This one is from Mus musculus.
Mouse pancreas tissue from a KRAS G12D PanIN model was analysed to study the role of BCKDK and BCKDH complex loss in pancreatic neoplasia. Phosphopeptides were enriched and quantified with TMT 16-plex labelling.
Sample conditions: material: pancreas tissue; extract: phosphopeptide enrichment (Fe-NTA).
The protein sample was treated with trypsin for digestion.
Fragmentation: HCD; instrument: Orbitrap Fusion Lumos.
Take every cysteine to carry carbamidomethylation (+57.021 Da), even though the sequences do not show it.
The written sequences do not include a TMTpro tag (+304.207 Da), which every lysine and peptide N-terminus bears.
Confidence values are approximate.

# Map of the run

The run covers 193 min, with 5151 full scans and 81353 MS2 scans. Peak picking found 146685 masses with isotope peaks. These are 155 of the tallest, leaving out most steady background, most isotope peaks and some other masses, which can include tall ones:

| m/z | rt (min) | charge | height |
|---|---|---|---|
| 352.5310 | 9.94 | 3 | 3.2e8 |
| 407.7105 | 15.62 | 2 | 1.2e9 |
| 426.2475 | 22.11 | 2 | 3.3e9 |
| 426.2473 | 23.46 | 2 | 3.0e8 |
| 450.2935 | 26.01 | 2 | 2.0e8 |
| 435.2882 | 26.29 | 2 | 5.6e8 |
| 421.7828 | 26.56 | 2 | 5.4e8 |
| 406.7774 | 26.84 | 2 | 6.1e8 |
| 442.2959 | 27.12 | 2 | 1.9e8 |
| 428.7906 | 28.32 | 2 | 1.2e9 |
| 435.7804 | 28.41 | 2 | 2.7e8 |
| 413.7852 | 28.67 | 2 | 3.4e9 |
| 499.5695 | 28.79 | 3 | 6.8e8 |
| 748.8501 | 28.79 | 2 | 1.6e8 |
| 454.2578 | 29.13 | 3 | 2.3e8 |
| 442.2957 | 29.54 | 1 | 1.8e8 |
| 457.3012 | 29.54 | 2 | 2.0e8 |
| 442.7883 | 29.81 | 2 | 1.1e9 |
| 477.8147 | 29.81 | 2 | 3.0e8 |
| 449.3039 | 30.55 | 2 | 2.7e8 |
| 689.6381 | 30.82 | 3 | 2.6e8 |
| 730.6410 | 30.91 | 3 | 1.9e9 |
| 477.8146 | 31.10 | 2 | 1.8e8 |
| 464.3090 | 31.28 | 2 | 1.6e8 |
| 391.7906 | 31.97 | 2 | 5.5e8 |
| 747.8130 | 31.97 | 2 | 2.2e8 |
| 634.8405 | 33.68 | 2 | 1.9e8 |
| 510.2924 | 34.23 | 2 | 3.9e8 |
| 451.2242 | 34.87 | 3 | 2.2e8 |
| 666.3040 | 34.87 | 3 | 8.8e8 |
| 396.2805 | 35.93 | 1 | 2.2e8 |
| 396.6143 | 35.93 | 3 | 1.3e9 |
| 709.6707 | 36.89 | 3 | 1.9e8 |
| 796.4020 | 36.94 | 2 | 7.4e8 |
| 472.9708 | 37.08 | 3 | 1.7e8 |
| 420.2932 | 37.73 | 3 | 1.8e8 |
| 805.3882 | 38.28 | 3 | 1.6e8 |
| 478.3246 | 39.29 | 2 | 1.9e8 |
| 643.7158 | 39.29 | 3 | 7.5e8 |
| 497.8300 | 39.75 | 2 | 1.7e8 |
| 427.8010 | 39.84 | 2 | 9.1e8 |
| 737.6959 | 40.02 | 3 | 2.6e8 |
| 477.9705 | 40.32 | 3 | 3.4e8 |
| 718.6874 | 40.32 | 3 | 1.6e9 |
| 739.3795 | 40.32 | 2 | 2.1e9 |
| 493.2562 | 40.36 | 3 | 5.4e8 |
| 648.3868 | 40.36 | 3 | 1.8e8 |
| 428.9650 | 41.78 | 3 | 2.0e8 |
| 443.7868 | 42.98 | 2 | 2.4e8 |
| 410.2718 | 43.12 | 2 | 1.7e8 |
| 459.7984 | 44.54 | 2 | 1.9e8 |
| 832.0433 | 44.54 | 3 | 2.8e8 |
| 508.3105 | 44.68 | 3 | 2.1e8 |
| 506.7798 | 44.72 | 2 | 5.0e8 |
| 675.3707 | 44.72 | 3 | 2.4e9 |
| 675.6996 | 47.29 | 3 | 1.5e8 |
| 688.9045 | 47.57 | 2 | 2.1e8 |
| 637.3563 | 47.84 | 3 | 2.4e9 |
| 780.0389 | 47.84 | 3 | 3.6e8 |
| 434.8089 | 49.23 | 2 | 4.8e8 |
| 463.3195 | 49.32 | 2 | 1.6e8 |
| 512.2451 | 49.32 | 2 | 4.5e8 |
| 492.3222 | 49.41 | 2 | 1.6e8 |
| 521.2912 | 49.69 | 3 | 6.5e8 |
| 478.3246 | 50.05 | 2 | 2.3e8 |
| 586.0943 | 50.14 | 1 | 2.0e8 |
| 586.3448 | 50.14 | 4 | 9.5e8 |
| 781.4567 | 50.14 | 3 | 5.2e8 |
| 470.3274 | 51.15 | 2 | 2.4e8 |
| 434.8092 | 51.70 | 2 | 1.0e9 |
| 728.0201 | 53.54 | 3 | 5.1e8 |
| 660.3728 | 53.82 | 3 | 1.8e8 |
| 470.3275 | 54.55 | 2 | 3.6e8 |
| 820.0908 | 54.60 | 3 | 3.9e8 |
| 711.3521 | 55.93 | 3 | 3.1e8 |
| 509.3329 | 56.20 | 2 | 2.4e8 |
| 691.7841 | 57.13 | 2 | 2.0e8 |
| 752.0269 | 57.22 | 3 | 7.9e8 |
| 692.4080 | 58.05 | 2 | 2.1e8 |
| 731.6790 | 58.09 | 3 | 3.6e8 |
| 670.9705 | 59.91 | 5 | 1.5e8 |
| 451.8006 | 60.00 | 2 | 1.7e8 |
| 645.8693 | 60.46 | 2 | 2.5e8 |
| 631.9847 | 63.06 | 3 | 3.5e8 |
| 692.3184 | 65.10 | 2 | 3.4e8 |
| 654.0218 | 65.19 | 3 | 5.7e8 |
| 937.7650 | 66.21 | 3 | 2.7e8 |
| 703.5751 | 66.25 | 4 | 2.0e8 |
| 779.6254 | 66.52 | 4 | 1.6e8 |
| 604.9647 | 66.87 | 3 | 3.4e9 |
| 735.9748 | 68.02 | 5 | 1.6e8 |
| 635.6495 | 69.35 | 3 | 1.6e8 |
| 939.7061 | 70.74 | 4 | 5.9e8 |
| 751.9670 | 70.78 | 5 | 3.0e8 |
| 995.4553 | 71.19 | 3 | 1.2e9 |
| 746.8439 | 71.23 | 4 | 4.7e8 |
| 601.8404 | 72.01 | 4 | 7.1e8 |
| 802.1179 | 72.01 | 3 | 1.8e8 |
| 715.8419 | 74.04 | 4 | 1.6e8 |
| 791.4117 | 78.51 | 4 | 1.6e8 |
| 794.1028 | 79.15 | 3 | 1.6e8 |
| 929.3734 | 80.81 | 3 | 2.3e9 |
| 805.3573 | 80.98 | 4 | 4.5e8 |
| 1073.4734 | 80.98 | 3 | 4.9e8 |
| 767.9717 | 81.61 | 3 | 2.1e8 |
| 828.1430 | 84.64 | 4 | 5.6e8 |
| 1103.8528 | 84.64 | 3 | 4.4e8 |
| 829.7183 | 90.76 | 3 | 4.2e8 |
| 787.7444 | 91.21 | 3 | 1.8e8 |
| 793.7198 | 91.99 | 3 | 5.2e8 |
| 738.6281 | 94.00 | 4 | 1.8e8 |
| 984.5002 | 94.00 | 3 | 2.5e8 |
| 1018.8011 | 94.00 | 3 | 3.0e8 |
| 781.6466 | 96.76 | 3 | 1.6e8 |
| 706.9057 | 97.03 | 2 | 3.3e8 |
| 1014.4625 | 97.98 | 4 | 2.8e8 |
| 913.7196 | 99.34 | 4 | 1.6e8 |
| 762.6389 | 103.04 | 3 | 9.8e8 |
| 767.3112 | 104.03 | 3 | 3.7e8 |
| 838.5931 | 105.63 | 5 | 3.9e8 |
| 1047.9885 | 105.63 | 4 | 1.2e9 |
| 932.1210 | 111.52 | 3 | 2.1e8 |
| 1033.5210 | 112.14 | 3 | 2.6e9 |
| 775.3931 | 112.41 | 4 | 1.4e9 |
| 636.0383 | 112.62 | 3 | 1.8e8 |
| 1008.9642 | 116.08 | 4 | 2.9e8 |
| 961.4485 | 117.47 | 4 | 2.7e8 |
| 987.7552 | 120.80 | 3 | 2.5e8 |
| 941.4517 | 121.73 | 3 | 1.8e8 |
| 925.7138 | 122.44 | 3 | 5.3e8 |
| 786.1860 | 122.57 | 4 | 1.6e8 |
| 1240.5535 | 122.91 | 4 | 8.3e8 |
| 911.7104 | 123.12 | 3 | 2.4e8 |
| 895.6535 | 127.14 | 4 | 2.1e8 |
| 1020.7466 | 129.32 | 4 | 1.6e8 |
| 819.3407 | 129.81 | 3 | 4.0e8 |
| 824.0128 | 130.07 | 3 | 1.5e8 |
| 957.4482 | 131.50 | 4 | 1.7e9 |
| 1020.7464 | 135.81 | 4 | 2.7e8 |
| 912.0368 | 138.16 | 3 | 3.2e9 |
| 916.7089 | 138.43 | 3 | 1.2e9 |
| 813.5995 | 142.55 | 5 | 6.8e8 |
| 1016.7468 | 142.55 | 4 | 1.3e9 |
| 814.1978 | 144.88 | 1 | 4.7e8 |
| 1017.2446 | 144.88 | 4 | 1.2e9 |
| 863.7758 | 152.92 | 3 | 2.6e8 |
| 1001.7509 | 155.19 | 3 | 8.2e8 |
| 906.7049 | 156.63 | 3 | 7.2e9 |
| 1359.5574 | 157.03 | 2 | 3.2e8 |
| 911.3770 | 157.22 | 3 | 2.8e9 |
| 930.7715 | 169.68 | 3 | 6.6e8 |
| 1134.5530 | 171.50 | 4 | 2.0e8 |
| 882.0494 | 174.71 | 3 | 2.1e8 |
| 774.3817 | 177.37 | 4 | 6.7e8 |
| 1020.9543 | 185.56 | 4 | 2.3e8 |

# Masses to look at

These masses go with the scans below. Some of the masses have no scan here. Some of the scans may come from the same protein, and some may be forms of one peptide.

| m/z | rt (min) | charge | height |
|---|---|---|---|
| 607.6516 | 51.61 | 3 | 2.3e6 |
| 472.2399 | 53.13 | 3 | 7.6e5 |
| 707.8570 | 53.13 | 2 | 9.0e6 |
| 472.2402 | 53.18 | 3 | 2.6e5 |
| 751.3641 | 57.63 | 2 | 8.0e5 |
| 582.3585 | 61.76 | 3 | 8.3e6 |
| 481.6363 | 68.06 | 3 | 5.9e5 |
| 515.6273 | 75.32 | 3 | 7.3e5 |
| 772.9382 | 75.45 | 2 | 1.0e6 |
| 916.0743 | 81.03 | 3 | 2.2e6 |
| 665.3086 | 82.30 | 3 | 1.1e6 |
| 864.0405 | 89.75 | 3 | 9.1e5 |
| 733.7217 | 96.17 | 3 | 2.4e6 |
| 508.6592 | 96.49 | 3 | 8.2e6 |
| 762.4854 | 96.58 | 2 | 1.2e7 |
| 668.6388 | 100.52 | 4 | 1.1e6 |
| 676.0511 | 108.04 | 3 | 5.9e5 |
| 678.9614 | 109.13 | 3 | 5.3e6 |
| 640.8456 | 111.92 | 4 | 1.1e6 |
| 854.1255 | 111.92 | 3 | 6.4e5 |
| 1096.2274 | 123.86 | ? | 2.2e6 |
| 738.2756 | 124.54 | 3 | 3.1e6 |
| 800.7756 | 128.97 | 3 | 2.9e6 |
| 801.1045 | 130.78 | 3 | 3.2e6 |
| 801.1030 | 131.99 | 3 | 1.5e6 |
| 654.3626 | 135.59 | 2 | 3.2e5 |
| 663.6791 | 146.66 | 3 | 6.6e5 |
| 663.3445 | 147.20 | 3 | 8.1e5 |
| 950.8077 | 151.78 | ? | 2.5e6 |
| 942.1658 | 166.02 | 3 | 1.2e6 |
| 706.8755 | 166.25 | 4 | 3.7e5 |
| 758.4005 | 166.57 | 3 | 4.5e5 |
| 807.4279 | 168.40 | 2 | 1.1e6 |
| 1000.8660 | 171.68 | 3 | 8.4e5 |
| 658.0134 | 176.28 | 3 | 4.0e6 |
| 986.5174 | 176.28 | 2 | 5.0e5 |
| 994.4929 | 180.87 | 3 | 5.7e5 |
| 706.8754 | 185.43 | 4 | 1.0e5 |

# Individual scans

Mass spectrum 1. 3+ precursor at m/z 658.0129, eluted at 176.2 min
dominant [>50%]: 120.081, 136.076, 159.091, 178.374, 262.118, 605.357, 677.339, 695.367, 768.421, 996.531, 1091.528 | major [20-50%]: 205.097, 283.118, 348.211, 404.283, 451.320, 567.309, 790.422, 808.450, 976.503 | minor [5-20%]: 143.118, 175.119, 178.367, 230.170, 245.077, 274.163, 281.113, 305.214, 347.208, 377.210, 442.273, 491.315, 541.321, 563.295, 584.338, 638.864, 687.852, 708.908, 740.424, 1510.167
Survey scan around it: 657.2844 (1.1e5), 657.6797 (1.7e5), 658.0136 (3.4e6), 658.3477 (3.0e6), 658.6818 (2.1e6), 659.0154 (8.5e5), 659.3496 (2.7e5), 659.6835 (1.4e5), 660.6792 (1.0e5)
Peak identities:
- y1, 175.119
- y5, 563.295
- y6, 677.339
- y7, 790.422
- y8, 976.503
- y9, 1091.528
- b1, 404.283
- b2, 491.315
- b3, 605.357
- b4, 768.421
- b6, 996.531
- a4, 740.424
- imm Y, 136.076
- imm W, 159.091
- tag ion, 305.214
Possible peptides:
  VSNYIDWINSVMAR: confident, 99%
Source protein: Chymotrypsin-like elastase family member 2A (Cela2a, P05208)

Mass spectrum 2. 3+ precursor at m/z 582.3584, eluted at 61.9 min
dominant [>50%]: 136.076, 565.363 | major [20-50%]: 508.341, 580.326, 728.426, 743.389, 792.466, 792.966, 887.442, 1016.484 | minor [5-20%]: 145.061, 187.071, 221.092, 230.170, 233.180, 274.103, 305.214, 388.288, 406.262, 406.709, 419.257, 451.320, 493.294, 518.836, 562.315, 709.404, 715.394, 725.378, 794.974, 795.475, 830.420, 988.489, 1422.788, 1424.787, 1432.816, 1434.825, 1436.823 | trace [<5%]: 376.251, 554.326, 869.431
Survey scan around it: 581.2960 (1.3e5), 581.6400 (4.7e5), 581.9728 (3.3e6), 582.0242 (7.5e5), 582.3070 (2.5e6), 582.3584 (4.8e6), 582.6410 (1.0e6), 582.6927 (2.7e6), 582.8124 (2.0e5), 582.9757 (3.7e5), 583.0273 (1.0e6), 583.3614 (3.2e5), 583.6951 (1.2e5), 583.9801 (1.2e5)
Peak identities:
- y1, 451.320
- y3, 709.404
- b1, 376.251
- b4++, 518.836
- tag ion, 305.214
Possible peptides:
  ALKDEEK: probable, 90%
Source protein: Isoform 2 of Tropomyosin alpha-3 chain (Tpm3, P21107-2) (or a close relative)

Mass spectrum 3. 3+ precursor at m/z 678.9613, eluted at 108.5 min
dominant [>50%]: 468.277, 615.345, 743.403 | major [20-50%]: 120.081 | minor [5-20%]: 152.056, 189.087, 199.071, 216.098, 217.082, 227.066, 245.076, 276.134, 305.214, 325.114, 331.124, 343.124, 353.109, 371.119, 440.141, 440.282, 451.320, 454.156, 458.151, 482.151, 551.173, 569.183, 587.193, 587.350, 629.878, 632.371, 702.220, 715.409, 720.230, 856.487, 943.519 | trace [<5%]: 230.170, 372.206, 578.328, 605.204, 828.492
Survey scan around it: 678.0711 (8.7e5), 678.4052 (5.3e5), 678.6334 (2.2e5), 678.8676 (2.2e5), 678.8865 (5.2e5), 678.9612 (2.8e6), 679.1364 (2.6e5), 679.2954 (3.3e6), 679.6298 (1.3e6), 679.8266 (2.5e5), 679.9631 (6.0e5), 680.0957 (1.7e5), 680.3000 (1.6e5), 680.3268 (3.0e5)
Peak identities:
- y2, 245.076
- y6, 605.204
- y7, 720.230
- b1, 468.277
- b2, 615.345
- b3, 743.403
- b4, 856.487
- b5, 943.519
- y2-H2O, 227.066
- y6-H2O, 587.193
- y7-H2O, 702.220
- a1, 440.282
- a2, 587.350
- a3, 715.409
- a4, 828.492
- internal-SE-CO, 189.087
- internal-SE[Dehydrated], 199.071
- internal-SQ, 216.098
- internal-SE, 217.082
- internal-FQ, 276.134
- internal-SQD, 331.124
- imm F, 120.081
- tag ion, 305.214
Possible peptides:
  YFQISQDEDGSESE[Dehydrated]D: unlikely, 20%
  YFQISQDEDGS[Dehydrated]ESED: unlikely, 20%
  YFQISQDEDGSES[Dehydrated]ED: unlikely, 20%
  YFQISQDEDGSESED[Dehydrated]: unlikely, 20%
Positional isomers that this scan does not fully resolve.
Source protein: Ribosomal protein eL22-like 1 (Rpl22l1, Q9D7S7)

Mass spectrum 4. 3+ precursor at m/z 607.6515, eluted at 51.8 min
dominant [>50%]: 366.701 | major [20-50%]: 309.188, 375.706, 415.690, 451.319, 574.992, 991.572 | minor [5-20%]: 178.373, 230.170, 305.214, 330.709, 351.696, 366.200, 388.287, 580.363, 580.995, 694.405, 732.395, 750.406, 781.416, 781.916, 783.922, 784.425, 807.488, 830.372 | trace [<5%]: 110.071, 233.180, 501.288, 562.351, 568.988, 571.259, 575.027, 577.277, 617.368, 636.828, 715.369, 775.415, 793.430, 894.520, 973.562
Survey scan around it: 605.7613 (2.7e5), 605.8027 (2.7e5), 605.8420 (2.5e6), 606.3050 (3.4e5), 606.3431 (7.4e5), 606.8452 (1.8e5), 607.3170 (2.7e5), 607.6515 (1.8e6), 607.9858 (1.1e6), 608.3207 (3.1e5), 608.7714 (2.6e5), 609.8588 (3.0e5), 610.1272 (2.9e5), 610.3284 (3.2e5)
Peak identities:
- y1, 451.319
- y2, 580.363
- y3, 694.405
- y4, 807.488
- y5, 894.520
- y6, 991.572
- b4, 830.372
- b4++, 415.690
- y2-H2O, 562.351
- y6-H2O, 973.562
- b3-H3PO4, 617.368
- b3-H3PO4++, 309.188
- b4-H3PO4, 732.395
- b4-H3PO4++, 366.701
- b9-H3PO4++, 636.828
- precursor-H3PO4+++, 574.992
- tag ion, 305.214
Possible peptides:
  RSS[Phospho]DPSLNEK: possible, 55%
  RS[Phospho]SDPSLNEK: possible, 45%
Positional isomers that this scan does not fully resolve.
Source protein: phosphatidylinositol-3,5-bisphosphate 3-phosphatase (Mtmr3, A0AAQ4VMT1)

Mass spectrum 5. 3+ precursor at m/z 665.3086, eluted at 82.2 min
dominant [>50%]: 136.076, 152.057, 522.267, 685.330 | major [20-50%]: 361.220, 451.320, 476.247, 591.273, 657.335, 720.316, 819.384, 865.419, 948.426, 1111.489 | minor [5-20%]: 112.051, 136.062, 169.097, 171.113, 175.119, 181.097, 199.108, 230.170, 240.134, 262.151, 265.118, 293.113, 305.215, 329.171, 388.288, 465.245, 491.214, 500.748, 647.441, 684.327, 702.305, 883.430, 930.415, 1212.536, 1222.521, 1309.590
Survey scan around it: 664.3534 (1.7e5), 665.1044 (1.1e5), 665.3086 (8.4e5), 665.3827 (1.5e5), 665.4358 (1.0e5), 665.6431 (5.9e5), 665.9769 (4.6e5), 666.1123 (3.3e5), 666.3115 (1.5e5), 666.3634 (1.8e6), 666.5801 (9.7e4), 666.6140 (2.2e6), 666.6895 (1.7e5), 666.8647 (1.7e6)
Peak identities:
- y1, 175.119
- y2, 262.151
- y3, 361.220
- y4, 476.247
- y5, 591.273
- y6, 720.316
- y7, 819.384
- y8, 948.426
- y9, 1111.489
- y10, 1212.536
- y11, 1309.590
- b1, 465.245
- b2, 522.267
- b3, 685.330
- b5, 883.430
- y6-H2O, 702.305
- y8-H2O, 930.415
- b5-H2O, 865.419
- a3, 657.335
- internal-PT-CO, 171.113
- internal-PT-H2O, 181.097
- internal-PT, 199.108
- internal-TY, 265.118
- internal-YE, 293.113
- internal-PTYE, 491.214
- imm Y, 136.076
- tag ion, 305.215
Possible peptides:
  CGYPTYEVEDDVSR: confident, 99%
Source protein: Chymotrypsin-like elastase family member 2A (Cela2a, P05208)

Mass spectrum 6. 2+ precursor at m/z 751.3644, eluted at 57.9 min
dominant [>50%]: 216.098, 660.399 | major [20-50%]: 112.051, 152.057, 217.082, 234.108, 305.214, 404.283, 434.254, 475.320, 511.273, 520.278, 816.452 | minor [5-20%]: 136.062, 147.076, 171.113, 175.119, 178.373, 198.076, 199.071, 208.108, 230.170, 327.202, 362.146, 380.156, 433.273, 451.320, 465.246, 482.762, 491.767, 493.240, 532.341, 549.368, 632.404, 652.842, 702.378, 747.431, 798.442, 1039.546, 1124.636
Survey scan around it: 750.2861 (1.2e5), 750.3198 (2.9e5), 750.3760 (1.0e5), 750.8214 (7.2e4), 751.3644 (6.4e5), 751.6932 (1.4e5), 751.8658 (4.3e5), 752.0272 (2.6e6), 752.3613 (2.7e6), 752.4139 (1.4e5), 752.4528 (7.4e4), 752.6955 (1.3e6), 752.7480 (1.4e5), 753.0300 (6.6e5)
Peak identities:
- y2, 234.108
- b1, 404.283
- b2, 475.320
- b3, 532.341
- b4, 660.399
- b5, 747.431
- y2-H2O, 216.098
- y2-NH3, 217.082
- b6-H3PO4, 816.452
- a4, 632.404
- precursor-H3PO4++, 702.378
- internal-GI, 171.113
- tag ion, 305.214
Possible peptides:
  VAGQSS[Phospho]PSGIQS: probable, 90%
  VAGQSSPS[Phospho]GIQS: unlikely, 5%
Positional isomers that this scan does not fully resolve.
Source protein: FYN-binding protein 1 (Fyb1, O35601)

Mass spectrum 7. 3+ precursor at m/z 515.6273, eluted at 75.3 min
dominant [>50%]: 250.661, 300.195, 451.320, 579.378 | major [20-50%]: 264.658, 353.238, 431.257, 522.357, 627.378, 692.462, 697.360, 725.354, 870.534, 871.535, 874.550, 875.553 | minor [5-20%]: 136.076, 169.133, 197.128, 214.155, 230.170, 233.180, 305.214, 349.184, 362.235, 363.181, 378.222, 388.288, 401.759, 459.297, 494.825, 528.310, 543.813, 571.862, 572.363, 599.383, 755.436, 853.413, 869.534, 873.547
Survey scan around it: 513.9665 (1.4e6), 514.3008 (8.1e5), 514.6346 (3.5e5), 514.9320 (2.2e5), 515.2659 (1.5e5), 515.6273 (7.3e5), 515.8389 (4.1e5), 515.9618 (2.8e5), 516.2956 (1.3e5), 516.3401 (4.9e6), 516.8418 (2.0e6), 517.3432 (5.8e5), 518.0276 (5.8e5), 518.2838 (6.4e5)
Peak identities:
- y1, 451.320
- y2, 522.357
- y3, 579.378
- y4, 692.462
- b1, 362.235
- b4, 725.354
- b5, 853.413
- b2-H3PO4, 431.257
- b3-H3PO4, 528.310
- b4-H3PO4, 627.378
- b5-H3PO4, 755.436
- a4, 697.360
- tag ion, 305.214
Possible peptides:
  GS[Phospho]PVQLGAK: confident, 99%
Source protein: FYN-binding protein 1 (Fyb1, O35601)

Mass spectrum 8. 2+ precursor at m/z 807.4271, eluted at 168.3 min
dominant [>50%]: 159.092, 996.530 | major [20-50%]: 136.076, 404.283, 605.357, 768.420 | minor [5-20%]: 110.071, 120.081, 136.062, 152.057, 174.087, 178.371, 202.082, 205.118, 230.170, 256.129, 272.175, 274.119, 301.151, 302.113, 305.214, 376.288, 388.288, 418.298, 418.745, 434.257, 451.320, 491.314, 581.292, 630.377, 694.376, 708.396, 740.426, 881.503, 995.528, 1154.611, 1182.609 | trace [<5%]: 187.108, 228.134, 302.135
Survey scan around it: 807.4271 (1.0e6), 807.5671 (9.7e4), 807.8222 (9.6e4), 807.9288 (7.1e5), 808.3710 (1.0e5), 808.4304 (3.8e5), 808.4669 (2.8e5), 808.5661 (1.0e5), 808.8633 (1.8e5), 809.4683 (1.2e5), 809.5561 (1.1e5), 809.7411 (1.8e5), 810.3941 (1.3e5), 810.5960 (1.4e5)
Compared with scan 1, the neutral mass is about 358.18 Da lighter. Shared peaks include that scan's b1, b2, b3, b4 and b6. Moved by the same mass: scan 1's y5 to 205.118 (y2 here).
Peak identities:
- y2, 205.118
- b1, 404.283
- b2, 491.314
- b3, 605.357
- b4, 768.420
- b5, 881.503
- b6, 996.530
- b7, 1182.609
- y2-H2O, 187.108
- y3-H2O, 301.151
- y3-NH3, 302.135
- a1, 376.288
- a4, 740.426
- a7, 1154.611
- internal-SN-CO, 174.087
- internal-SN, 202.082
- internal-IN, 228.134
- internal-DW-CO, 274.119
- internal-DW, 302.113
- imm Y, 136.076
- imm W, 159.092
- tag ion, 305.214
Possible peptides:
  VSNYIDWINSV: confident, 99%
Source protein: Chymotrypsin-like elastase family member 2A (Cela2a, P05208)

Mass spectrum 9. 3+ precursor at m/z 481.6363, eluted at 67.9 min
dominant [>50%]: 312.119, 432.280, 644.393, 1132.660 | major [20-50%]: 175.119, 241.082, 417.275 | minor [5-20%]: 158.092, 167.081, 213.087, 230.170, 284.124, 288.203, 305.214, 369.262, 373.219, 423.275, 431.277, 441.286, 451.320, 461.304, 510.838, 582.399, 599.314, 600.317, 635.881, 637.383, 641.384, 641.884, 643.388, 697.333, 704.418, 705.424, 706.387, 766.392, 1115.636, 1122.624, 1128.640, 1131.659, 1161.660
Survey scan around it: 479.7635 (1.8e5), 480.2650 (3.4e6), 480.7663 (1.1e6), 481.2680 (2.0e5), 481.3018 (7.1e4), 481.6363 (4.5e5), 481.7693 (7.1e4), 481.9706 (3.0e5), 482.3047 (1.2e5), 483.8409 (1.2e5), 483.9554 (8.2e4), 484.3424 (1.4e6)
Peak identities:
- y1, 175.119
- y6, 706.387
- b1++, 369.262
- b3++, 461.304
- b4++, 510.838
- y1-NH3, 158.092
- tag ion, 305.214
Possible peptides:
  KPSVFTR: likely, 65%
Source protein: Chymotrypsin-like elastase family member 2A (Cela2a, P05208), if the peptide is right

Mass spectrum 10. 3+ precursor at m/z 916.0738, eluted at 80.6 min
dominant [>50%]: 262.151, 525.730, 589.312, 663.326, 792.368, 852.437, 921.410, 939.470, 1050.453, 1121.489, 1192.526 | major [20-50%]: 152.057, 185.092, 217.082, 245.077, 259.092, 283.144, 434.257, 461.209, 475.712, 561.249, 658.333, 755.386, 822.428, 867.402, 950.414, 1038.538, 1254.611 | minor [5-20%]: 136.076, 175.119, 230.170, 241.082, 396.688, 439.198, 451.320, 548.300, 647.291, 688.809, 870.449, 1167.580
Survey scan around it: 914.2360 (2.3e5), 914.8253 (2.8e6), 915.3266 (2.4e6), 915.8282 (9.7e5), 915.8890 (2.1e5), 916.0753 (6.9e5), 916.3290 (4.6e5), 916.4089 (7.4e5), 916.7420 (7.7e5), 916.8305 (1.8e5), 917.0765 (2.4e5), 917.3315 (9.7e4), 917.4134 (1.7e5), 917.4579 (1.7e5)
Peak identities:
- y1, 175.119
- y2, 262.151
- y5, 589.312
- y8, 950.414
- y8++, 475.712
- b1, 434.257
- b2, 548.300
- b3, 663.326
- b4, 792.368
- b5, 921.410
- b6, 1050.453
- b7, 1121.489
- b8, 1192.526
- y6-H3PO4, 658.333
- y7-H3PO4, 755.386
- y8-H3PO4, 852.437
- y9-H3PO4, 939.470
- y10-H3PO4, 1038.538
- y11-H3PO4, 1167.580
- y12-H3PO4, 1254.611
- internal-SP, 185.092
- internal-SE, 217.082
- internal-EE-H2O, 241.082
- internal-DE, 245.077
- internal-EE, 259.092
Possible peptides:
  ENDEEEAATTSEVSPPS[Phospho]PMVSR: confident, 99%
Source protein: M.musculus p12 GAG gene homologue (Q61590)

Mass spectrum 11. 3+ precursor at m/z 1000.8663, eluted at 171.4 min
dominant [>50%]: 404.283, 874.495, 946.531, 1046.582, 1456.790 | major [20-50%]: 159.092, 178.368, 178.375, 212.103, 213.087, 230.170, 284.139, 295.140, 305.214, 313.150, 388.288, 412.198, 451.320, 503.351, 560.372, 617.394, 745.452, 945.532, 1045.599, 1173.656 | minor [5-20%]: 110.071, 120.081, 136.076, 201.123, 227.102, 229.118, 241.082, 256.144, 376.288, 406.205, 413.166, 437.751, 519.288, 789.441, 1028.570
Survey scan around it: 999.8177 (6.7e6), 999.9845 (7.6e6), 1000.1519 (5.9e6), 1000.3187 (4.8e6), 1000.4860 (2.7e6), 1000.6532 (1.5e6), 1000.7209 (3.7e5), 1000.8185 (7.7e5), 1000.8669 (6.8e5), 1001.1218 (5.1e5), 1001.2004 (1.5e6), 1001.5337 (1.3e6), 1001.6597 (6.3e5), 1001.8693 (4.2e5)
Peak identities:
- y4, 406.205
- y5, 519.288
- y9, 946.531
- y10, 1045.599
- y11, 1173.656
- y13, 1456.790
- b1, 404.283
- b2, 503.351
- b3, 560.372
- b4, 617.394
- b5, 745.452
- b6, 874.495
- b7, 945.532
- b8, 1046.582
- b8-H2O, 1028.570
- a1, 376.288
- internal-SL, 201.123
- internal-PN, 212.103
- internal-WP-CO, 256.144
- internal-WP, 284.139
- internal-TPN-H2O, 295.140
- internal-TPN, 313.150
- internal-PWQ, 412.198
- imm W, 159.092
- tag ion, 305.214
Possible peptides:
  VVGGQEATPNTWPWQVSLQVLSSGR: confident, 99%
Source protein: Chymotrypsin-like elastase family member 2A (Cela2a, P05208)

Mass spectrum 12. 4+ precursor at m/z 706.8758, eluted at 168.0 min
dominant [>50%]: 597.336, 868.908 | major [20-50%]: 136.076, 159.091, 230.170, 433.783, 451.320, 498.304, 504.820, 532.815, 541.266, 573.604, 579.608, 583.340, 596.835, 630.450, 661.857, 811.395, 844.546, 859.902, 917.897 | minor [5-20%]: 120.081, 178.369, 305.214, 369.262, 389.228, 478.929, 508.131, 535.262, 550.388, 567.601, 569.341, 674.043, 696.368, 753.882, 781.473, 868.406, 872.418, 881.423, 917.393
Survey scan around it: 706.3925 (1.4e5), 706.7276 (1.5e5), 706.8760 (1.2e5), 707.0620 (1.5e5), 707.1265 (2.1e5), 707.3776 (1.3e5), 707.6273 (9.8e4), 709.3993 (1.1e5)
Peak identities:
- y1, 451.320
- y2, 550.388
- y5, 781.473
- b3, 630.450
- b5, 844.546
- imm Y, 136.076
- imm W, 159.091
- tag ion, 305.214
Possible peptides:
  LLVVDYATCSSASWWGSSVK: probable, 90%
Source protein: Chymotrypsin-like elastase family member 2A (Cela2a, P05208)

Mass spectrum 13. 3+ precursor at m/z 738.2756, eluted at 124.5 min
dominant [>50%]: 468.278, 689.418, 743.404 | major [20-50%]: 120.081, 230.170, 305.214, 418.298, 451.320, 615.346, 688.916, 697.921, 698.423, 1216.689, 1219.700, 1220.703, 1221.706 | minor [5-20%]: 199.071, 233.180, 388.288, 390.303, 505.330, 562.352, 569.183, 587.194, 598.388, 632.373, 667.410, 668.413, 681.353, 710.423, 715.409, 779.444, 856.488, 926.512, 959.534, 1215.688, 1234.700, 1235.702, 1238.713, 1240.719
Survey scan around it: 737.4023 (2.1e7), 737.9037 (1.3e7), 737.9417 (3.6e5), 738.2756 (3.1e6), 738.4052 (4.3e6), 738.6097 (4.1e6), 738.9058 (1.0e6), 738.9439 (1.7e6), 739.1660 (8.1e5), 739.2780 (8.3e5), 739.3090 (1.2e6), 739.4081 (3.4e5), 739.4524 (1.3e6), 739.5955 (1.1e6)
Peak identities:
- b1, 468.278
- b2, 615.346
- b3, 743.404
- b4, 856.488
- a3, 715.409
- imm F, 120.081
- tag ion, 305.214
Possible peptides:
  YFQIS[Phospho]QDEDGSES[Phospho]ED: possible, 50%
  YFQIS[Phospho]QDEDGS[Phospho]ESED: unlikely, 25%
  YFQISQDEDGS[Phospho]ES[Phospho]ED: unlikely, 10%
Positional isomers that this scan does not fully resolve.
Source protein: Ribosomal protein eL22-like 1 (Rpl22l1, Q9D7S7)

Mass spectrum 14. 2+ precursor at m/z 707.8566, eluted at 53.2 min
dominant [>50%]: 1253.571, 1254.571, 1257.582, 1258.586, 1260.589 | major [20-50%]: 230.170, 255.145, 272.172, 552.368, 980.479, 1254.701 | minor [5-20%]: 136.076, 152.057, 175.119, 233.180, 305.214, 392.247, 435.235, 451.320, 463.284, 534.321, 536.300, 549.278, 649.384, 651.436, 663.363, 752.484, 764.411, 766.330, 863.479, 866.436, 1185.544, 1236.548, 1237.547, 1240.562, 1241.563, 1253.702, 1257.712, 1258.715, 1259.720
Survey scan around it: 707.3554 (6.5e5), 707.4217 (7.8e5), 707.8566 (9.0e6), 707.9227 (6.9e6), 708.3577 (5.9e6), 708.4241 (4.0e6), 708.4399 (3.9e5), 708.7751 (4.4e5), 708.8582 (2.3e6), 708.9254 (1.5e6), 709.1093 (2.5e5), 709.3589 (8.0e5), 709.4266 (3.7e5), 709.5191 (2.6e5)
Peak identities:
- y1, 175.119
- y2, 272.172
- y3, 435.235
- y4, 549.278
- y6, 766.330
- b3, 536.300
- b4, 649.384
- b6, 866.436
- b7, 980.479
- y2-NH3, 255.145
- imm Y, 136.076
- tag ion, 305.214
Possible peptides:
  GSSLGCNYPR: confident, 98%
Source protein: Chymotrypsin-like elastase family member 2A (Cela2a, P05208)

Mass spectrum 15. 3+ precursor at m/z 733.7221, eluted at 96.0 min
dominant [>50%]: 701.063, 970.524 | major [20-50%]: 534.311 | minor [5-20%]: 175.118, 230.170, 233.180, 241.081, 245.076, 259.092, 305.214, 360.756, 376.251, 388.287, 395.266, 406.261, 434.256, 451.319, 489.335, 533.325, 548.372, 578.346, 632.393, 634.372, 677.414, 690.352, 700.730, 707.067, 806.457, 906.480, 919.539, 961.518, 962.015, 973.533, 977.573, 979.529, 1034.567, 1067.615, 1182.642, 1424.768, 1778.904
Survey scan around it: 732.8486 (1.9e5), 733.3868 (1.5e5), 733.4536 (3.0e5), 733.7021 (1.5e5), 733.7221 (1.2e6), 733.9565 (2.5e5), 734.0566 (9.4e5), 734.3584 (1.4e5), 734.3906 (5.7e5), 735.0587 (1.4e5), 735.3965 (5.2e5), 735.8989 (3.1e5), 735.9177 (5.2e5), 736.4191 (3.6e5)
Peak identities:
- y1, 175.118
- y3++, 360.756
- b1, 406.261
- b3, 578.346
- b4, 677.414
- b5, 806.457
- b6, 919.539
- b7, 1034.567
- y4-H3PO4++, 395.266
- y6-H3PO4, 1067.615
- y6-H3PO4++, 534.311
- y7-H3PO4, 1182.642
- y9-H3PO4, 1424.768
- precursor-H3PO4+++, 701.063
- tag ion, 305.214
Possible peptides:
  TTAVEIDYDS[Phospho]LKR: confident, 99%
Source protein: FYN-binding protein 1 (Fyb1, O35601)

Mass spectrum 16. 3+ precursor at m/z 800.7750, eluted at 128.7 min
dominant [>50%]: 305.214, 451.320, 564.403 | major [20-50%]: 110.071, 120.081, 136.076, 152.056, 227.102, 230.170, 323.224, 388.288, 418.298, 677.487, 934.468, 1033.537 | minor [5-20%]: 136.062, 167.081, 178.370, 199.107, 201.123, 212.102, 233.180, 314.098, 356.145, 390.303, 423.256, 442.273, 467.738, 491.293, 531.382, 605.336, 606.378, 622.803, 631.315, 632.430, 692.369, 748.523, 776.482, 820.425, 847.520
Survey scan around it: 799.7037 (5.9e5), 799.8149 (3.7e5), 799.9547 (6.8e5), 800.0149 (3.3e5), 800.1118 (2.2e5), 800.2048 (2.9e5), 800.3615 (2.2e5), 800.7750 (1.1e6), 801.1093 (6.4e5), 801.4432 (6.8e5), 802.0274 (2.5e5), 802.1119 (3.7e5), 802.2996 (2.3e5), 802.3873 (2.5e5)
Peak identities:
- y1, 451.320
- y2, 564.403
- y3, 677.487
- y4, 748.523
- b1, 491.293
- b2, 605.336
- b3, 692.369
- b4, 820.425
- b5, 934.468
- b6, 1033.537
- imm Y, 136.076
- tag ion, 305.214
Possible peptides:
  WNSQNVGNGYDIALIK: confident, 99%
Source protein: Chymotrypsin-like elastase family member 2A (Cela2a, P05208)

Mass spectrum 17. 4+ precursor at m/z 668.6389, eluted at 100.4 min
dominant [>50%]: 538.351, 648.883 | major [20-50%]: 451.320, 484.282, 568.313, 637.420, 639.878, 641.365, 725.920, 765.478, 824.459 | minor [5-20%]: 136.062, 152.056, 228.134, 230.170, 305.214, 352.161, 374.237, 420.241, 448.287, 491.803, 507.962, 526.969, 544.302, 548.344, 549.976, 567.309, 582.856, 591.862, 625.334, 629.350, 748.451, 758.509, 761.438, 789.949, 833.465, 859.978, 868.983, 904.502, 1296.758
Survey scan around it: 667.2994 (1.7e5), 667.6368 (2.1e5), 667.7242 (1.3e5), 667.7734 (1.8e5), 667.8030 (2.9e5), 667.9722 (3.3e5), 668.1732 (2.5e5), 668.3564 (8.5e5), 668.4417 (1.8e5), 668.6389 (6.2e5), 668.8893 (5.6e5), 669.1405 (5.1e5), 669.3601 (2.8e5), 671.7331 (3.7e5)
Peak identities:
- y1, 451.320
- y2, 538.351
- y3, 637.420
- y4, 765.478
- b5, 758.509
- b6++, 448.287
- b7++, 491.803
- b8++, 548.344
- b9++, 591.862
- b10, 1296.758
- b10++, 648.883
- b12++, 725.920
- b13++, 761.438
- b14++, 789.949
- b15++, 833.465
- b16++, 868.983
- b17++, 904.502
- y4-NH3, 748.451
- y4-H2O++, 374.237
- b9-H2O++, 582.856
- b15-H2O++, 824.459
- b16-H2O++, 859.978
- internal-VQ, 228.134
- tag ion, 305.214
Possible peptides:
  VLLGAHSLSNPGAGSAAVQVSK: confident, 99%
Source protein: Chymotrypsin-like elastase family member 2A (Cela2a, P05208)

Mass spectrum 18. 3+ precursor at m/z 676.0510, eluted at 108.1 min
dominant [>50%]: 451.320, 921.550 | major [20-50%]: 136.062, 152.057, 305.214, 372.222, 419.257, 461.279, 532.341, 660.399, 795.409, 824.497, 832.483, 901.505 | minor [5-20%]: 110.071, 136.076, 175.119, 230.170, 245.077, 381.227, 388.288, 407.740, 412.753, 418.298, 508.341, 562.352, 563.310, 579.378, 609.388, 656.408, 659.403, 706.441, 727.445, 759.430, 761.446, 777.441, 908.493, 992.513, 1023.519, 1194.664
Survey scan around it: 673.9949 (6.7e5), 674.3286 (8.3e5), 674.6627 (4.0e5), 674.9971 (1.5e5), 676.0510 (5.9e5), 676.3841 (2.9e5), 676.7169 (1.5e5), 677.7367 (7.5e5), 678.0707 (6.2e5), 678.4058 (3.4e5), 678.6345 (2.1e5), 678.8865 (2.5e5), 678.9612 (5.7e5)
Peak identities:
- y1, 175.119
- y6, 656.408
- y7, 727.445
- y8, 824.497
- y8++, 412.753
- y9, 921.550
- y9++, 461.279
- y11, 1194.664
- b1, 419.257
- b2, 532.341
- b3, 660.399
- b4, 761.446
- b5, 832.483
- b6, 992.513
- tag ion, 305.214
Possible peptides:
  NIQTACLPPAGTILPR: confident, 99%
Source protein: Chymotrypsin-like elastase family member 2A (Cela2a, P05208)

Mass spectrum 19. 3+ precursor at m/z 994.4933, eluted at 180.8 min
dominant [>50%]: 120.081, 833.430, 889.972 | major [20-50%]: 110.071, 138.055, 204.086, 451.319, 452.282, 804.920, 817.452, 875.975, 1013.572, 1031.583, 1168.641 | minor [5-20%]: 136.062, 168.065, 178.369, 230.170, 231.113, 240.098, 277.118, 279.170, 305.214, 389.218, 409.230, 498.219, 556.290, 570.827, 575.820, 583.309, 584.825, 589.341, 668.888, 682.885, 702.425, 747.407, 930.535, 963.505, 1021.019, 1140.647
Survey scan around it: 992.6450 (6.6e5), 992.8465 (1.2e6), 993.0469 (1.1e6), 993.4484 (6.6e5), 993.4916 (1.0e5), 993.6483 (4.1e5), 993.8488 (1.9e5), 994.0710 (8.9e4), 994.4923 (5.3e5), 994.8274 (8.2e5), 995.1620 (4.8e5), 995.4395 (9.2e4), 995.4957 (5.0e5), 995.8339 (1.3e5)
Peak identities:
- y2, 279.170
- b1, 452.282
- b2, 589.341
- b3, 702.425
- b4, 817.452
- b4++, 409.230
- b5, 930.535
- b6, 1031.583
- b7, 1168.641
- b7++, 584.825
- b9++, 682.885
- b10++, 747.407
- b11++, 804.920
- b12++, 833.430
- b13++, 889.972
- b14++, 963.505
- b15++, 1021.019
- y3-H2O, 389.218
- b6-H2O, 1013.572
- b7-H2O++, 575.820
- a7, 1140.647
- internal-FE, 277.118
- internal-PVEDG, 498.219
- imm H, 110.071
- imm F, 120.081
- tag ion, 305.214
Possible peptides:
  FHLDLTHPVEDGIFDSGNFEQFL: confident, 99%
Source protein: Ribosomal protein eL22-like 1 (Rpl22l1, Q9D7S7)

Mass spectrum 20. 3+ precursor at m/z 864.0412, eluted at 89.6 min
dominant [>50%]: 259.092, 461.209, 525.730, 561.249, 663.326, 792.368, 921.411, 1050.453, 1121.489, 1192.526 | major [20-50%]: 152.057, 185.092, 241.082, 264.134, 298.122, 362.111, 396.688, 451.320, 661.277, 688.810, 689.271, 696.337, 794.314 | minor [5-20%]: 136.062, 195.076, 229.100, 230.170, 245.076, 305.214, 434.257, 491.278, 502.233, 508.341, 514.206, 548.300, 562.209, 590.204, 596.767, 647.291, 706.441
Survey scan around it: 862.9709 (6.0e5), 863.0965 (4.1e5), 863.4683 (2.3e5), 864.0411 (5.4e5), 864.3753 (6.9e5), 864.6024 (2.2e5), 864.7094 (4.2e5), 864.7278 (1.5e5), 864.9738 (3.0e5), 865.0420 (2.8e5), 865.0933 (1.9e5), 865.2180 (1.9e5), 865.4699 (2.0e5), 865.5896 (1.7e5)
Against scan 10, the neutral mass is about 156.10 Da lighter. Recurring here: scan 10's b1, b2, b3, b4, b5, b6, b7 and b8. Shifted by that mass: scan 10's y8 to 794.314 (y7 here).
Peak identities:
- y7, 794.314
- b1, 434.257
- b2, 548.300
- b3, 663.326
- b4, 792.368
- b5, 921.411
- b6, 1050.453
- b7, 1121.489
- b8, 1192.526
- y5-H3PO4, 502.233
- y7-H3PO4, 696.337
- internal-SP, 185.092
- internal-PM, 229.100
- internal-EE-H2O, 241.082
- internal-DE, 245.076
- internal-EE, 259.092
- internal-PPS[Phospho], 362.111
- internal-PPS[Phospho]PM, 590.204
- internal-PPS[Phospho]PMV, 689.271
- tag ion, 305.214
Possible peptides:
  ENDEEEAATTSEVSPPS[Phospho]PMVS: probable, 95%
Source protein: M.musculus p12 GAG gene homologue (Q61590)

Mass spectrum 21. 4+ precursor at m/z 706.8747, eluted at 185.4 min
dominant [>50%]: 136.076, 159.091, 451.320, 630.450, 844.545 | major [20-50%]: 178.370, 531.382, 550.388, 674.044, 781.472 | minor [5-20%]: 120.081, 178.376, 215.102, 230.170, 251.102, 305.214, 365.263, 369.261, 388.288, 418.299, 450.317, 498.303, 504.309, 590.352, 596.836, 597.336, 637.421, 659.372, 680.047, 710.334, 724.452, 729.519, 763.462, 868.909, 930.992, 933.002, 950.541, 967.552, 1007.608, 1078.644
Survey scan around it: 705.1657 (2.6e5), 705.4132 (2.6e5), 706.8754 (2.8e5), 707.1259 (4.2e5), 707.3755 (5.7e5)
The same precursor as scan 12, but 17 min later. The peaks in common include that scan's b3, b5, y1, y2 and y5.
Peak identities:
- y1, 451.320
- y2, 550.388
- y3, 637.421
- y4, 724.452
- y5, 781.472
- y6, 967.552
- b1, 418.299
- b2, 531.382
- b3, 630.450
- b4, 729.519
- b5, 844.545
- b6, 1007.608
- b7, 1078.644
- y5-H2O, 763.462
- internal-VD, 215.102
- imm Y, 136.076
- imm W, 159.091
- tag ion, 305.214
Possible peptides:
  LLVVDYATCSSASWWGSSVK: confident, 99%
Source protein: Chymotrypsin-like elastase family member 2A (Cela2a, P05208)

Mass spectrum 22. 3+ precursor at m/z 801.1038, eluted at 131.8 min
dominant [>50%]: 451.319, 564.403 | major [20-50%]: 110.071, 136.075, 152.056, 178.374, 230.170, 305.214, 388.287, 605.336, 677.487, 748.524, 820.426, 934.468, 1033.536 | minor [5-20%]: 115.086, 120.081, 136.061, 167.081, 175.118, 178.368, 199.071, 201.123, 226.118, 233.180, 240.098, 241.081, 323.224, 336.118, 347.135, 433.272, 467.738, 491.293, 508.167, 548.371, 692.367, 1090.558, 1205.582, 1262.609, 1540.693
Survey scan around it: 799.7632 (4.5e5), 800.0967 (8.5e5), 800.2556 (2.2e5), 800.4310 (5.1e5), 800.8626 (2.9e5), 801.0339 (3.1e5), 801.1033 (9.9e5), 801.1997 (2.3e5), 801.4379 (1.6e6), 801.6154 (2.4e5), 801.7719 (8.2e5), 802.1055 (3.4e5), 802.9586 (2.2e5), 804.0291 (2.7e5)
Relative to scan 16, this peptide measures about 0.99 Da heavier. Shared peaks include that scan's b3, b4, b5, b6, y1, y2, y3 and y4.
Peak identities:
- y1, 451.319
- y2, 564.403
- y3, 677.487
- y4, 748.524
- b1, 491.293
- b2, 605.336
- b3, 692.367
- b4, 820.426
- b5, 934.468
- b6, 1033.536
- b7, 1090.558
- b8, 1205.582
- b9, 1262.609
- b11, 1540.693
- internal-N[Deamidated]GY, 336.118
- imm Y, 136.075
- tag ion, 305.214
Possible peptides:
  WNSQNVGN[Deamidated]GYDIALIK: confident, 99%
Source protein: Chymotrypsin-like elastase family member 2A (Cela2a, P05208)

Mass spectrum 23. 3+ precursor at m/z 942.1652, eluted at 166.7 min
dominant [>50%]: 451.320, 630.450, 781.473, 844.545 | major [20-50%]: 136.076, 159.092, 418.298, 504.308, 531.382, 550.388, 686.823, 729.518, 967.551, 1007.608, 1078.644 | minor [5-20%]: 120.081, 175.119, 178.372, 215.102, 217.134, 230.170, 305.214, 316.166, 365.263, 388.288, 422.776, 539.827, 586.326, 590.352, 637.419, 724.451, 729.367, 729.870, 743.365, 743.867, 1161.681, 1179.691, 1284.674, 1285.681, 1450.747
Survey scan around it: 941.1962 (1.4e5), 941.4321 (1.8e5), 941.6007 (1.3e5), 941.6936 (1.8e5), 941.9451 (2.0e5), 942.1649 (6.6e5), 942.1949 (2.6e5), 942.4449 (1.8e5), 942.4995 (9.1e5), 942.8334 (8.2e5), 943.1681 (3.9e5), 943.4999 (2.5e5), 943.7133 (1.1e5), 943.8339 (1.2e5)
Same neutral mass as scan 12, at another charge. Shared peaks include that scan's b3, b5, y1, y2 and y5.
Peak identities:
- y1, 451.320
- y2, 550.388
- y3, 637.419
- y4, 724.451
- y5, 781.473
- y6, 967.551
- b1, 418.298
- b2, 531.382
- b3, 630.450
- b4, 729.518
- b5, 844.545
- b6, 1007.608
- b7, 1078.644
- b8, 1179.691
- b8-H2O, 1161.681
- internal-VD, 215.102
- imm Y, 136.076
- imm W, 159.092
- tag ion, 305.214
Possible peptides:
  LLVVDYATCSSASWWGSSVK: confident, 99%
Source protein: Chymotrypsin-like elastase family member 2A (Cela2a, P05208)

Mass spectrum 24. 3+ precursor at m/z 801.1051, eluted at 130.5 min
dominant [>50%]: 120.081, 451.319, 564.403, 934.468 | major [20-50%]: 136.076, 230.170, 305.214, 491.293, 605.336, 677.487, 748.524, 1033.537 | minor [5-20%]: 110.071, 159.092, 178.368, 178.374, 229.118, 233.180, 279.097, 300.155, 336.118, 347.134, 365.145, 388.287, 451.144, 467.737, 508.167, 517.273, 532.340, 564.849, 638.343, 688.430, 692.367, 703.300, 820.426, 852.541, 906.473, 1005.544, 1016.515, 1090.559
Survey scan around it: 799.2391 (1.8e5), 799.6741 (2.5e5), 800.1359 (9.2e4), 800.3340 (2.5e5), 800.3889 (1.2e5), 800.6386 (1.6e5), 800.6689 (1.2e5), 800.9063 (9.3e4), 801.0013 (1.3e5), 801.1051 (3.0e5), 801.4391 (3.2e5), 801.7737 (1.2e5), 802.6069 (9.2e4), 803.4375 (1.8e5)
The same precursor as scan 22. The peaks in common include that scan's b4, b5, b6, b7, y1, y2, y3 and y4.
Peak identities:
- y1, 451.319
- y2, 564.403
- y3, 677.487
- y4, 748.524
- b1, 491.293
- b2, 605.336
- b3, 692.367
- b4, 820.426
- b5, 934.468
- b6, 1033.537
- b7, 1090.559
- b6-NH3, 1016.515
- a5, 906.473
- a6, 1005.544
- internal-DI, 229.118
- internal-YD, 279.097
- internal-DIA, 300.155
- internal-N[Deamidated]GY, 336.118
- internal-N[Deamidated]GYD, 451.144
- imm Y, 136.076
- imm W, 159.092
- tag ion, 305.214
Possible peptides:
  WNSQNVGN[Deamidated]GYDIALIK: probable, 90%
Source protein: Chymotrypsin-like elastase family member 2A (Cela2a, P05208)

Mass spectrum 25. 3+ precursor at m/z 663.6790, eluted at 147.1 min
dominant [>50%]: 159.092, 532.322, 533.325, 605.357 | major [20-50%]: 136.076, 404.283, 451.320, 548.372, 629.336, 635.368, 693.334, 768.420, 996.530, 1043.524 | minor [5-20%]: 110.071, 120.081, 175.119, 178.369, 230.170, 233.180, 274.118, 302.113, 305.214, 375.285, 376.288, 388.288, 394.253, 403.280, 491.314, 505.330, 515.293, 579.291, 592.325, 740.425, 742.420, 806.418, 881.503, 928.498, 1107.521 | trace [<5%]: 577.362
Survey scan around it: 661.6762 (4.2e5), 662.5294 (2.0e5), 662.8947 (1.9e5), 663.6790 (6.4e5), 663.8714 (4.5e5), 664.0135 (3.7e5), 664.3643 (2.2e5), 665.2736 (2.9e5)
Peak identities:
- y1, 175.119
- y5, 579.291
- y6, 693.334
- y7, 806.418
- y9, 1107.521
- b1, 404.283
- b2, 491.314
- b3, 605.357
- b4, 768.420
- b5, 881.503
- b6, 996.530
- y5-CH4SO, 515.293
- y6-CH4SO, 629.336
- y7-CH4SO, 742.420
- y8-CH4SO, 928.498
- y9-CH4SO, 1043.524
- a1, 376.288
- a3, 577.362
- a4, 740.425
- internal-DW-CO, 274.118
- internal-DW, 302.113
- imm Y, 136.076
- imm W, 159.092
- tag ion, 305.214
Possible peptides:
  VSNYIDWINSVM[Oxidation]AR via the M+1 peak: confident, 99%
Source protein: Chymotrypsin-like elastase family member 2A (Cela2a, P05208)

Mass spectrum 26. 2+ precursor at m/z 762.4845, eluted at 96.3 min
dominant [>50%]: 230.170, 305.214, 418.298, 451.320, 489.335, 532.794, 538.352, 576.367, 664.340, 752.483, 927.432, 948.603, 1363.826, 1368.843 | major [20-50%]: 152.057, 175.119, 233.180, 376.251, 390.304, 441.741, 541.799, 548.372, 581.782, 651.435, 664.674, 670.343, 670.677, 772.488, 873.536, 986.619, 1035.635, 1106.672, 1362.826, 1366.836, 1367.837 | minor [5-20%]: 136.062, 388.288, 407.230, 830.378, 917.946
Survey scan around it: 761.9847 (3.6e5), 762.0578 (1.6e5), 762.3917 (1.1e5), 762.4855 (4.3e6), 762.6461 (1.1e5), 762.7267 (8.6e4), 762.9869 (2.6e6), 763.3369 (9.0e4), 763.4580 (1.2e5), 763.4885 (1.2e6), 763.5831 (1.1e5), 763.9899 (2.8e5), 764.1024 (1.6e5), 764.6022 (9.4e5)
Peak identities:
- y1, 451.320
- y2, 538.352
- y3, 651.435
- y4, 752.483
- y6, 948.603
- y7, 1035.635
- y8, 1106.672
- b1, 418.298
- b2, 489.335
- b3, 576.367
- b5, 772.488
- b6, 873.536
- b7, 986.619
- a1, 390.304
- a3, 548.372
- tag ion, 305.214
Possible peptides:
  LASPVTLSK: confident, 99%
Source protein: Chymotrypsin-like elastase family member 2A (Cela2a, P05208)

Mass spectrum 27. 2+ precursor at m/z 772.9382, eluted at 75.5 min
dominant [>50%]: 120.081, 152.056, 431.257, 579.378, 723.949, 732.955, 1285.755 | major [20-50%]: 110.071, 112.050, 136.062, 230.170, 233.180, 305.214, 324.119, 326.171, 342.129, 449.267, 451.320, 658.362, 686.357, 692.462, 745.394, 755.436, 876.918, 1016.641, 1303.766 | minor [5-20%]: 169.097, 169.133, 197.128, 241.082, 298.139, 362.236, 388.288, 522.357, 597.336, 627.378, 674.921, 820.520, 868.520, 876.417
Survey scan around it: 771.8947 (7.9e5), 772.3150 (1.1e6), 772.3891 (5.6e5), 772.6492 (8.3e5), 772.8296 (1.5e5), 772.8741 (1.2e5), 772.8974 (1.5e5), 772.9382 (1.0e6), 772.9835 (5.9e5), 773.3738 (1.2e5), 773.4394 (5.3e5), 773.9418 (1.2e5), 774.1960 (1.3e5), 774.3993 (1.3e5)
Same neutral mass as scan 7, at another charge and at about the same time. Shared peaks include that scan's b1, y1, y2, y3 and y4.
Peak identities:
- y1, 451.320
- y2, 522.357
- y3, 579.378
- y4, 692.462
- y5, 820.520
- y7, 1016.641
- b1, 362.236
- b2-H3PO4, 431.257
- b4-H3PO4, 627.378
- b5-H3PO4, 755.436
- b6-H3PO4, 868.520
- precursor-H3PO4++, 723.949
- tag ion, 305.214
Possible peptides:
  GS[Phospho]PVQLGAK: confident, 99%
Source protein: FYN-binding protein 1 (Fyb1, O35601)

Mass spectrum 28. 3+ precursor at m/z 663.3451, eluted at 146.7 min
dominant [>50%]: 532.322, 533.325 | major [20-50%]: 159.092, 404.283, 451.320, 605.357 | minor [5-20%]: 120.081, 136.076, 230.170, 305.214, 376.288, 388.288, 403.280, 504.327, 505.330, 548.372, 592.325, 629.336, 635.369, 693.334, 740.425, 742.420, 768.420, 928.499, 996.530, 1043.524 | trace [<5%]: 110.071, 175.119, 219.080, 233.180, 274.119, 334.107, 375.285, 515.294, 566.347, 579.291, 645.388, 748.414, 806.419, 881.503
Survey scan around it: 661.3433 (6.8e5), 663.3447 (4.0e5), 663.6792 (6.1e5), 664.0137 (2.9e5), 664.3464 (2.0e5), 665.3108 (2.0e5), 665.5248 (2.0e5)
Compared with scan 1, this peptide measures about 16.00 Da heavier. The peaks in common include that scan's b1, b3, b4, b6 and y1. Moved by the same mass: that scan's y5 to 579.291, y6 to 693.334, y7 to 806.419.
Peak identities:
- y1, 175.119
- y5, 579.291
- y6, 693.334
- y7, 806.419
- b1, 404.283
- b3, 605.357
- b4, 768.420
- b5, 881.503
- b6, 996.530
- y5-CH4SO, 515.294
- y6-CH4SO, 629.336
- y7-CH4SO, 742.420
- y8-CH4SO, 928.499
- y9-CH4SO, 1043.524
- a1, 376.288
- a4, 740.425
- imm Y, 136.076
- imm W, 159.092
- tag ion, 305.214
Possible peptides:
  VSNYIDWINSVM[Oxidation]AR: confident, 99%
Source protein: Chymotrypsin-like elastase family member 2A (Cela2a, P05208)

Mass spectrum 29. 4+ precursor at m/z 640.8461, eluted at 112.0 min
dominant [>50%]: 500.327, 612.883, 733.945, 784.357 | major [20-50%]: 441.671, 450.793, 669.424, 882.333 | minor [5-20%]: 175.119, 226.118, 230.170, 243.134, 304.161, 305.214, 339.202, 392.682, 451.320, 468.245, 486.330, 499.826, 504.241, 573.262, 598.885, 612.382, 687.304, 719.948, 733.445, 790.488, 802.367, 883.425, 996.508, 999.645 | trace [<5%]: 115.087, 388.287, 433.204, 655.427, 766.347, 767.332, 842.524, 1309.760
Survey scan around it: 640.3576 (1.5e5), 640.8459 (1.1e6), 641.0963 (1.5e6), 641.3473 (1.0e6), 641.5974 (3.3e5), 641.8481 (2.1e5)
Peak identities:
- y1, 175.119
- y2, 304.161
- y3, 433.204
- y4, 504.241
- y7, 882.333
- y7++, 441.671
- b2++, 450.793
- b3, 999.645
- b3++, 500.327
- b5++, 612.883
- b6++, 669.424
- b7++, 733.945
- b8++, 790.488
- y5-H3PO4, 573.262
- y6-H3PO4, 687.304
- y7-H3PO4, 784.357
- y7-H3PO4++, 392.682
- y8-H3PO4, 883.425
- y9-H3PO4, 996.508
- internal-PQ, 226.118
- internal-LE, 243.134
- internal-PQL, 339.202
- internal-PQLE, 468.245
- tag ion, 305.214
Possible peptides:
  YKVPQLEIVPNS[Phospho]AEER: confident, 99%
Source protein: Alpha-S1-casein (CSN1S1, P02662, Bos taurus), a common contaminant

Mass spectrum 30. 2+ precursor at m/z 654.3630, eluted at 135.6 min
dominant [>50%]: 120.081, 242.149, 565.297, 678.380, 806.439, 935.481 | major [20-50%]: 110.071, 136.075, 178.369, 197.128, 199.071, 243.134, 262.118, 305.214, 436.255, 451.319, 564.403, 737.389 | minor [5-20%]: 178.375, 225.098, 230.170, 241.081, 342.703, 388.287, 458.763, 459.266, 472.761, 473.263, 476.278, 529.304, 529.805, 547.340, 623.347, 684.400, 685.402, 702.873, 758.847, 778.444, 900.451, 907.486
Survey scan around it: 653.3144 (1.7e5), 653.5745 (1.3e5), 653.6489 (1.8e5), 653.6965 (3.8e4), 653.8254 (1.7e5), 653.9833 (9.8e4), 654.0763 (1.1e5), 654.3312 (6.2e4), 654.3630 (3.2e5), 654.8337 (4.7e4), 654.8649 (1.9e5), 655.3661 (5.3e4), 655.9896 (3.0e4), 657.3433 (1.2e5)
Peak identities:
- b1, 436.255
- b2, 565.297
- b3, 678.380
- b4, 806.439
- b5, 935.481
- y2-H2O, 242.149
- y2-NH3, 243.134
- a4, 778.444
- a5, 907.486
- tag ion, 305.214
Possible peptides:
  MELQEIQL: possible, 45%
  MEIQEIQL: possible, 45%
The sequence fits with Ile and with Leu.
Source protein: Isoform 2 of Tropomyosin alpha-3 chain (Tpm3, P21107-2) (or a close relative)

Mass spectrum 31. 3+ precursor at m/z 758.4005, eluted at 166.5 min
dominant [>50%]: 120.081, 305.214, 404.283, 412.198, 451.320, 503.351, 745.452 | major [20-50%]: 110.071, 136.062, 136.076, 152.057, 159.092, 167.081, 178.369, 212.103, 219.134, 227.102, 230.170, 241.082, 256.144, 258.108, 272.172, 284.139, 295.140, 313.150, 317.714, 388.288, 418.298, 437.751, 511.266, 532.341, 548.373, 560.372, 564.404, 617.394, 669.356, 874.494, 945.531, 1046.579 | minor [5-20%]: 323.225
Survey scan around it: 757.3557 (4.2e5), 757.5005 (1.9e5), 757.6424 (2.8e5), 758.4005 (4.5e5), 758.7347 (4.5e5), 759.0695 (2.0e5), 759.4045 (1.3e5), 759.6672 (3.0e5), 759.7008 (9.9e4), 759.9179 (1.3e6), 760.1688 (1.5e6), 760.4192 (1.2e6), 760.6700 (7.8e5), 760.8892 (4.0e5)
Against scan 11, the neutral mass is about 727.40 Da lighter. Recurring here: scan 11's b1, b2, b3, b4, b5, b6, b7 and b8. Shifted by that mass: scan 11's y9 to 219.134 (y2 here).
Peak identities:
- y2, 219.134
- b1, 404.283
- b2, 503.351
- b3, 560.372
- b4, 617.394
- b5, 745.452
- b6, 874.494
- b7, 945.531
- b8, 1046.579
- internal-TPN-H2O, 295.140
- internal-TPN, 313.150
- internal-PWQ, 412.198
- internal-PWQV, 511.266
- imm W, 159.092
- tag ion, 305.214
Possible peptides:
  VVGGQEATPNTWPWQVSL: confident, 99%
Source protein: Chymotrypsin-like elastase family member 2A (Cela2a, P05208)

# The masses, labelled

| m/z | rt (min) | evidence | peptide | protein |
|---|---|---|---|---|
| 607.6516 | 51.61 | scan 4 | RSS[Phospho]DPSLNEK (site uncertain) | Mtmr3 |
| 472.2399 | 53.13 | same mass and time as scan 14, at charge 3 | GSSLGCNYPR | Cela2a |
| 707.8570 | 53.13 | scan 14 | GSSLGCNYPR | Cela2a |
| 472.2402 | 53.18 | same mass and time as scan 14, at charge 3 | GSSLGCNYPR | Cela2a |
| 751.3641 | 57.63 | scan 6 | VAGQSS[Phospho]PSGIQS (site uncertain) | Fyb1 |
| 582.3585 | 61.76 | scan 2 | ALKDEEK | Tpm3 (or a close relative) |
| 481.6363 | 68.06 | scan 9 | KPSVFTR (uncertain) | Cela2a, if the peptide is right |
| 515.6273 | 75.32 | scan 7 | GS[Phospho]PVQLGAK | Fyb1 |
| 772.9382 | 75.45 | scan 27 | GS[Phospho]PVQLGAK | Fyb1 |
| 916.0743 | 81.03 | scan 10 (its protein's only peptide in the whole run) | ENDEEEAATTSEVSPPS[Phospho]PMVSR | M.musculus p12 GAG gene homologue (Q61590) (rests on one peptide) |
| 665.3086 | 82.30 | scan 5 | CGYPTYEVEDDVSR | Cela2a |
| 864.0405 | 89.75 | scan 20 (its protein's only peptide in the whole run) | ENDEEEAATTSEVSPPS[Phospho]PMVS | M.musculus p12 GAG gene homologue (Q61590) (rests on one peptide) |
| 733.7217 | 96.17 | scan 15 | TTAVEIDYDS[Phospho]LKR | Fyb1 |
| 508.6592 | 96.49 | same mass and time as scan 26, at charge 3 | LASPVTLSK | Cela2a |
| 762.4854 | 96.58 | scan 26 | LASPVTLSK | Cela2a |
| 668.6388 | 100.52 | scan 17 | VLLGAHSLSNPGAGSAAVQVSK | Cela2a |
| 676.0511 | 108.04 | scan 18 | NIQTACLPPAGTILPR | Cela2a |
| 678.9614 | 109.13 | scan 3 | YFQISQDEDGSESE[Dehydrated]D (site uncertain) | Rpl22l1 |
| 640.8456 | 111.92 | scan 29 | YKVPQLEIVPNS[Phospho]AEER | CSN1S1 of Bos taurus, a contaminant |
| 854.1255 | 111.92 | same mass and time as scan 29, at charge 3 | YKVPQLEIVPNS[Phospho]AEER | CSN1S1 of Bos taurus, a contaminant |
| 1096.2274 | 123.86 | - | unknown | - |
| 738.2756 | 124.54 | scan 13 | YFQIS[Phospho]QDEDGSES[Phospho]ED (site uncertain) | Rpl22l1 |
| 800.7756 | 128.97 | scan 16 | WNSQNVGNGYDIALIK | Cela2a |
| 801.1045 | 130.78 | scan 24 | WNSQNVGN[Deamidated]GYDIALIK | Cela2a |
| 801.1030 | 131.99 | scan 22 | WNSQNVGN[Deamidated]GYDIALIK | Cela2a |
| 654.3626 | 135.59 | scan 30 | MELQEIQL (I or L uncertain) | Tpm3 (or a close relative) |
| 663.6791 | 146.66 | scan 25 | VSNYIDWINSVM[Oxidation]AR via the M+1 peak | Cela2a |
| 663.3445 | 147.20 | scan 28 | VSNYIDWINSVM[Oxidation]AR | Cela2a |
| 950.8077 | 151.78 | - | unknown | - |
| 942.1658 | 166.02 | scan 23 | LLVVDYATCSSASWWGSSVK | Cela2a |
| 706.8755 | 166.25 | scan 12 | LLVVDYATCSSASWWGSSVK | Cela2a |
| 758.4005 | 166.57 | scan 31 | VVGGQEATPNTWPWQVSL | Cela2a |
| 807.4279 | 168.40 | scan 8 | VSNYIDWINSV | Cela2a |
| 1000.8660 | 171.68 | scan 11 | VVGGQEATPNTWPWQVSLQVLSSGR | Cela2a |
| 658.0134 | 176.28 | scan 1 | VSNYIDWINSVMAR | Cela2a |
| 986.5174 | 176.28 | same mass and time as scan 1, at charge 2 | VSNYIDWINSVMAR | Cela2a |
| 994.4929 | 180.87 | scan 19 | FHLDLTHPVEDGIFDSGNFEQFL | Rpl22l1 |
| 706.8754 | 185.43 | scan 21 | LLVVDYATCSSASWWGSSVK | Cela2a |

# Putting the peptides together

- Scans 1, 5, 8, 11, 12, 14, 16, 17, 18, 21, 22, 23, 24, 25, 26, 28 and 31: 11 peptides of Chymotrypsin-like elastase family member 2A (Cela2a, P05208). These scans cover residues 17-55, 85-106, 113-153, 180-199, 240-249 and 257-270 of its 271 residues. Scan 9 may belong here too.
- Scans 2 and 30: 2 peptides of Isoform 2 of Tropomyosin alpha-3 chain (Tpm3, P21107-2). These scans cover residues 98-112 of its 248 residues. Each could also come from a close relative.
- Scans 3, 13 and 19: 2 peptides of Ribosomal protein eL22-like 1 (Rpl22l1, Q9D7S7). These scans cover residues 16-38 and 108-122 of its 122 residues.
- Scans 6, 7, 15 and 27: 3 peptides of FYN-binding protein 1 (Fyb1, O35601). These scans cover residues 23-34, 221-229 and 552-564 of its 819 residues.
- Scans 10 and 20: 2 peptides of M.musculus p12 GAG gene homologue (Q61590). These scans cover residues 45-66 of its 83 residues.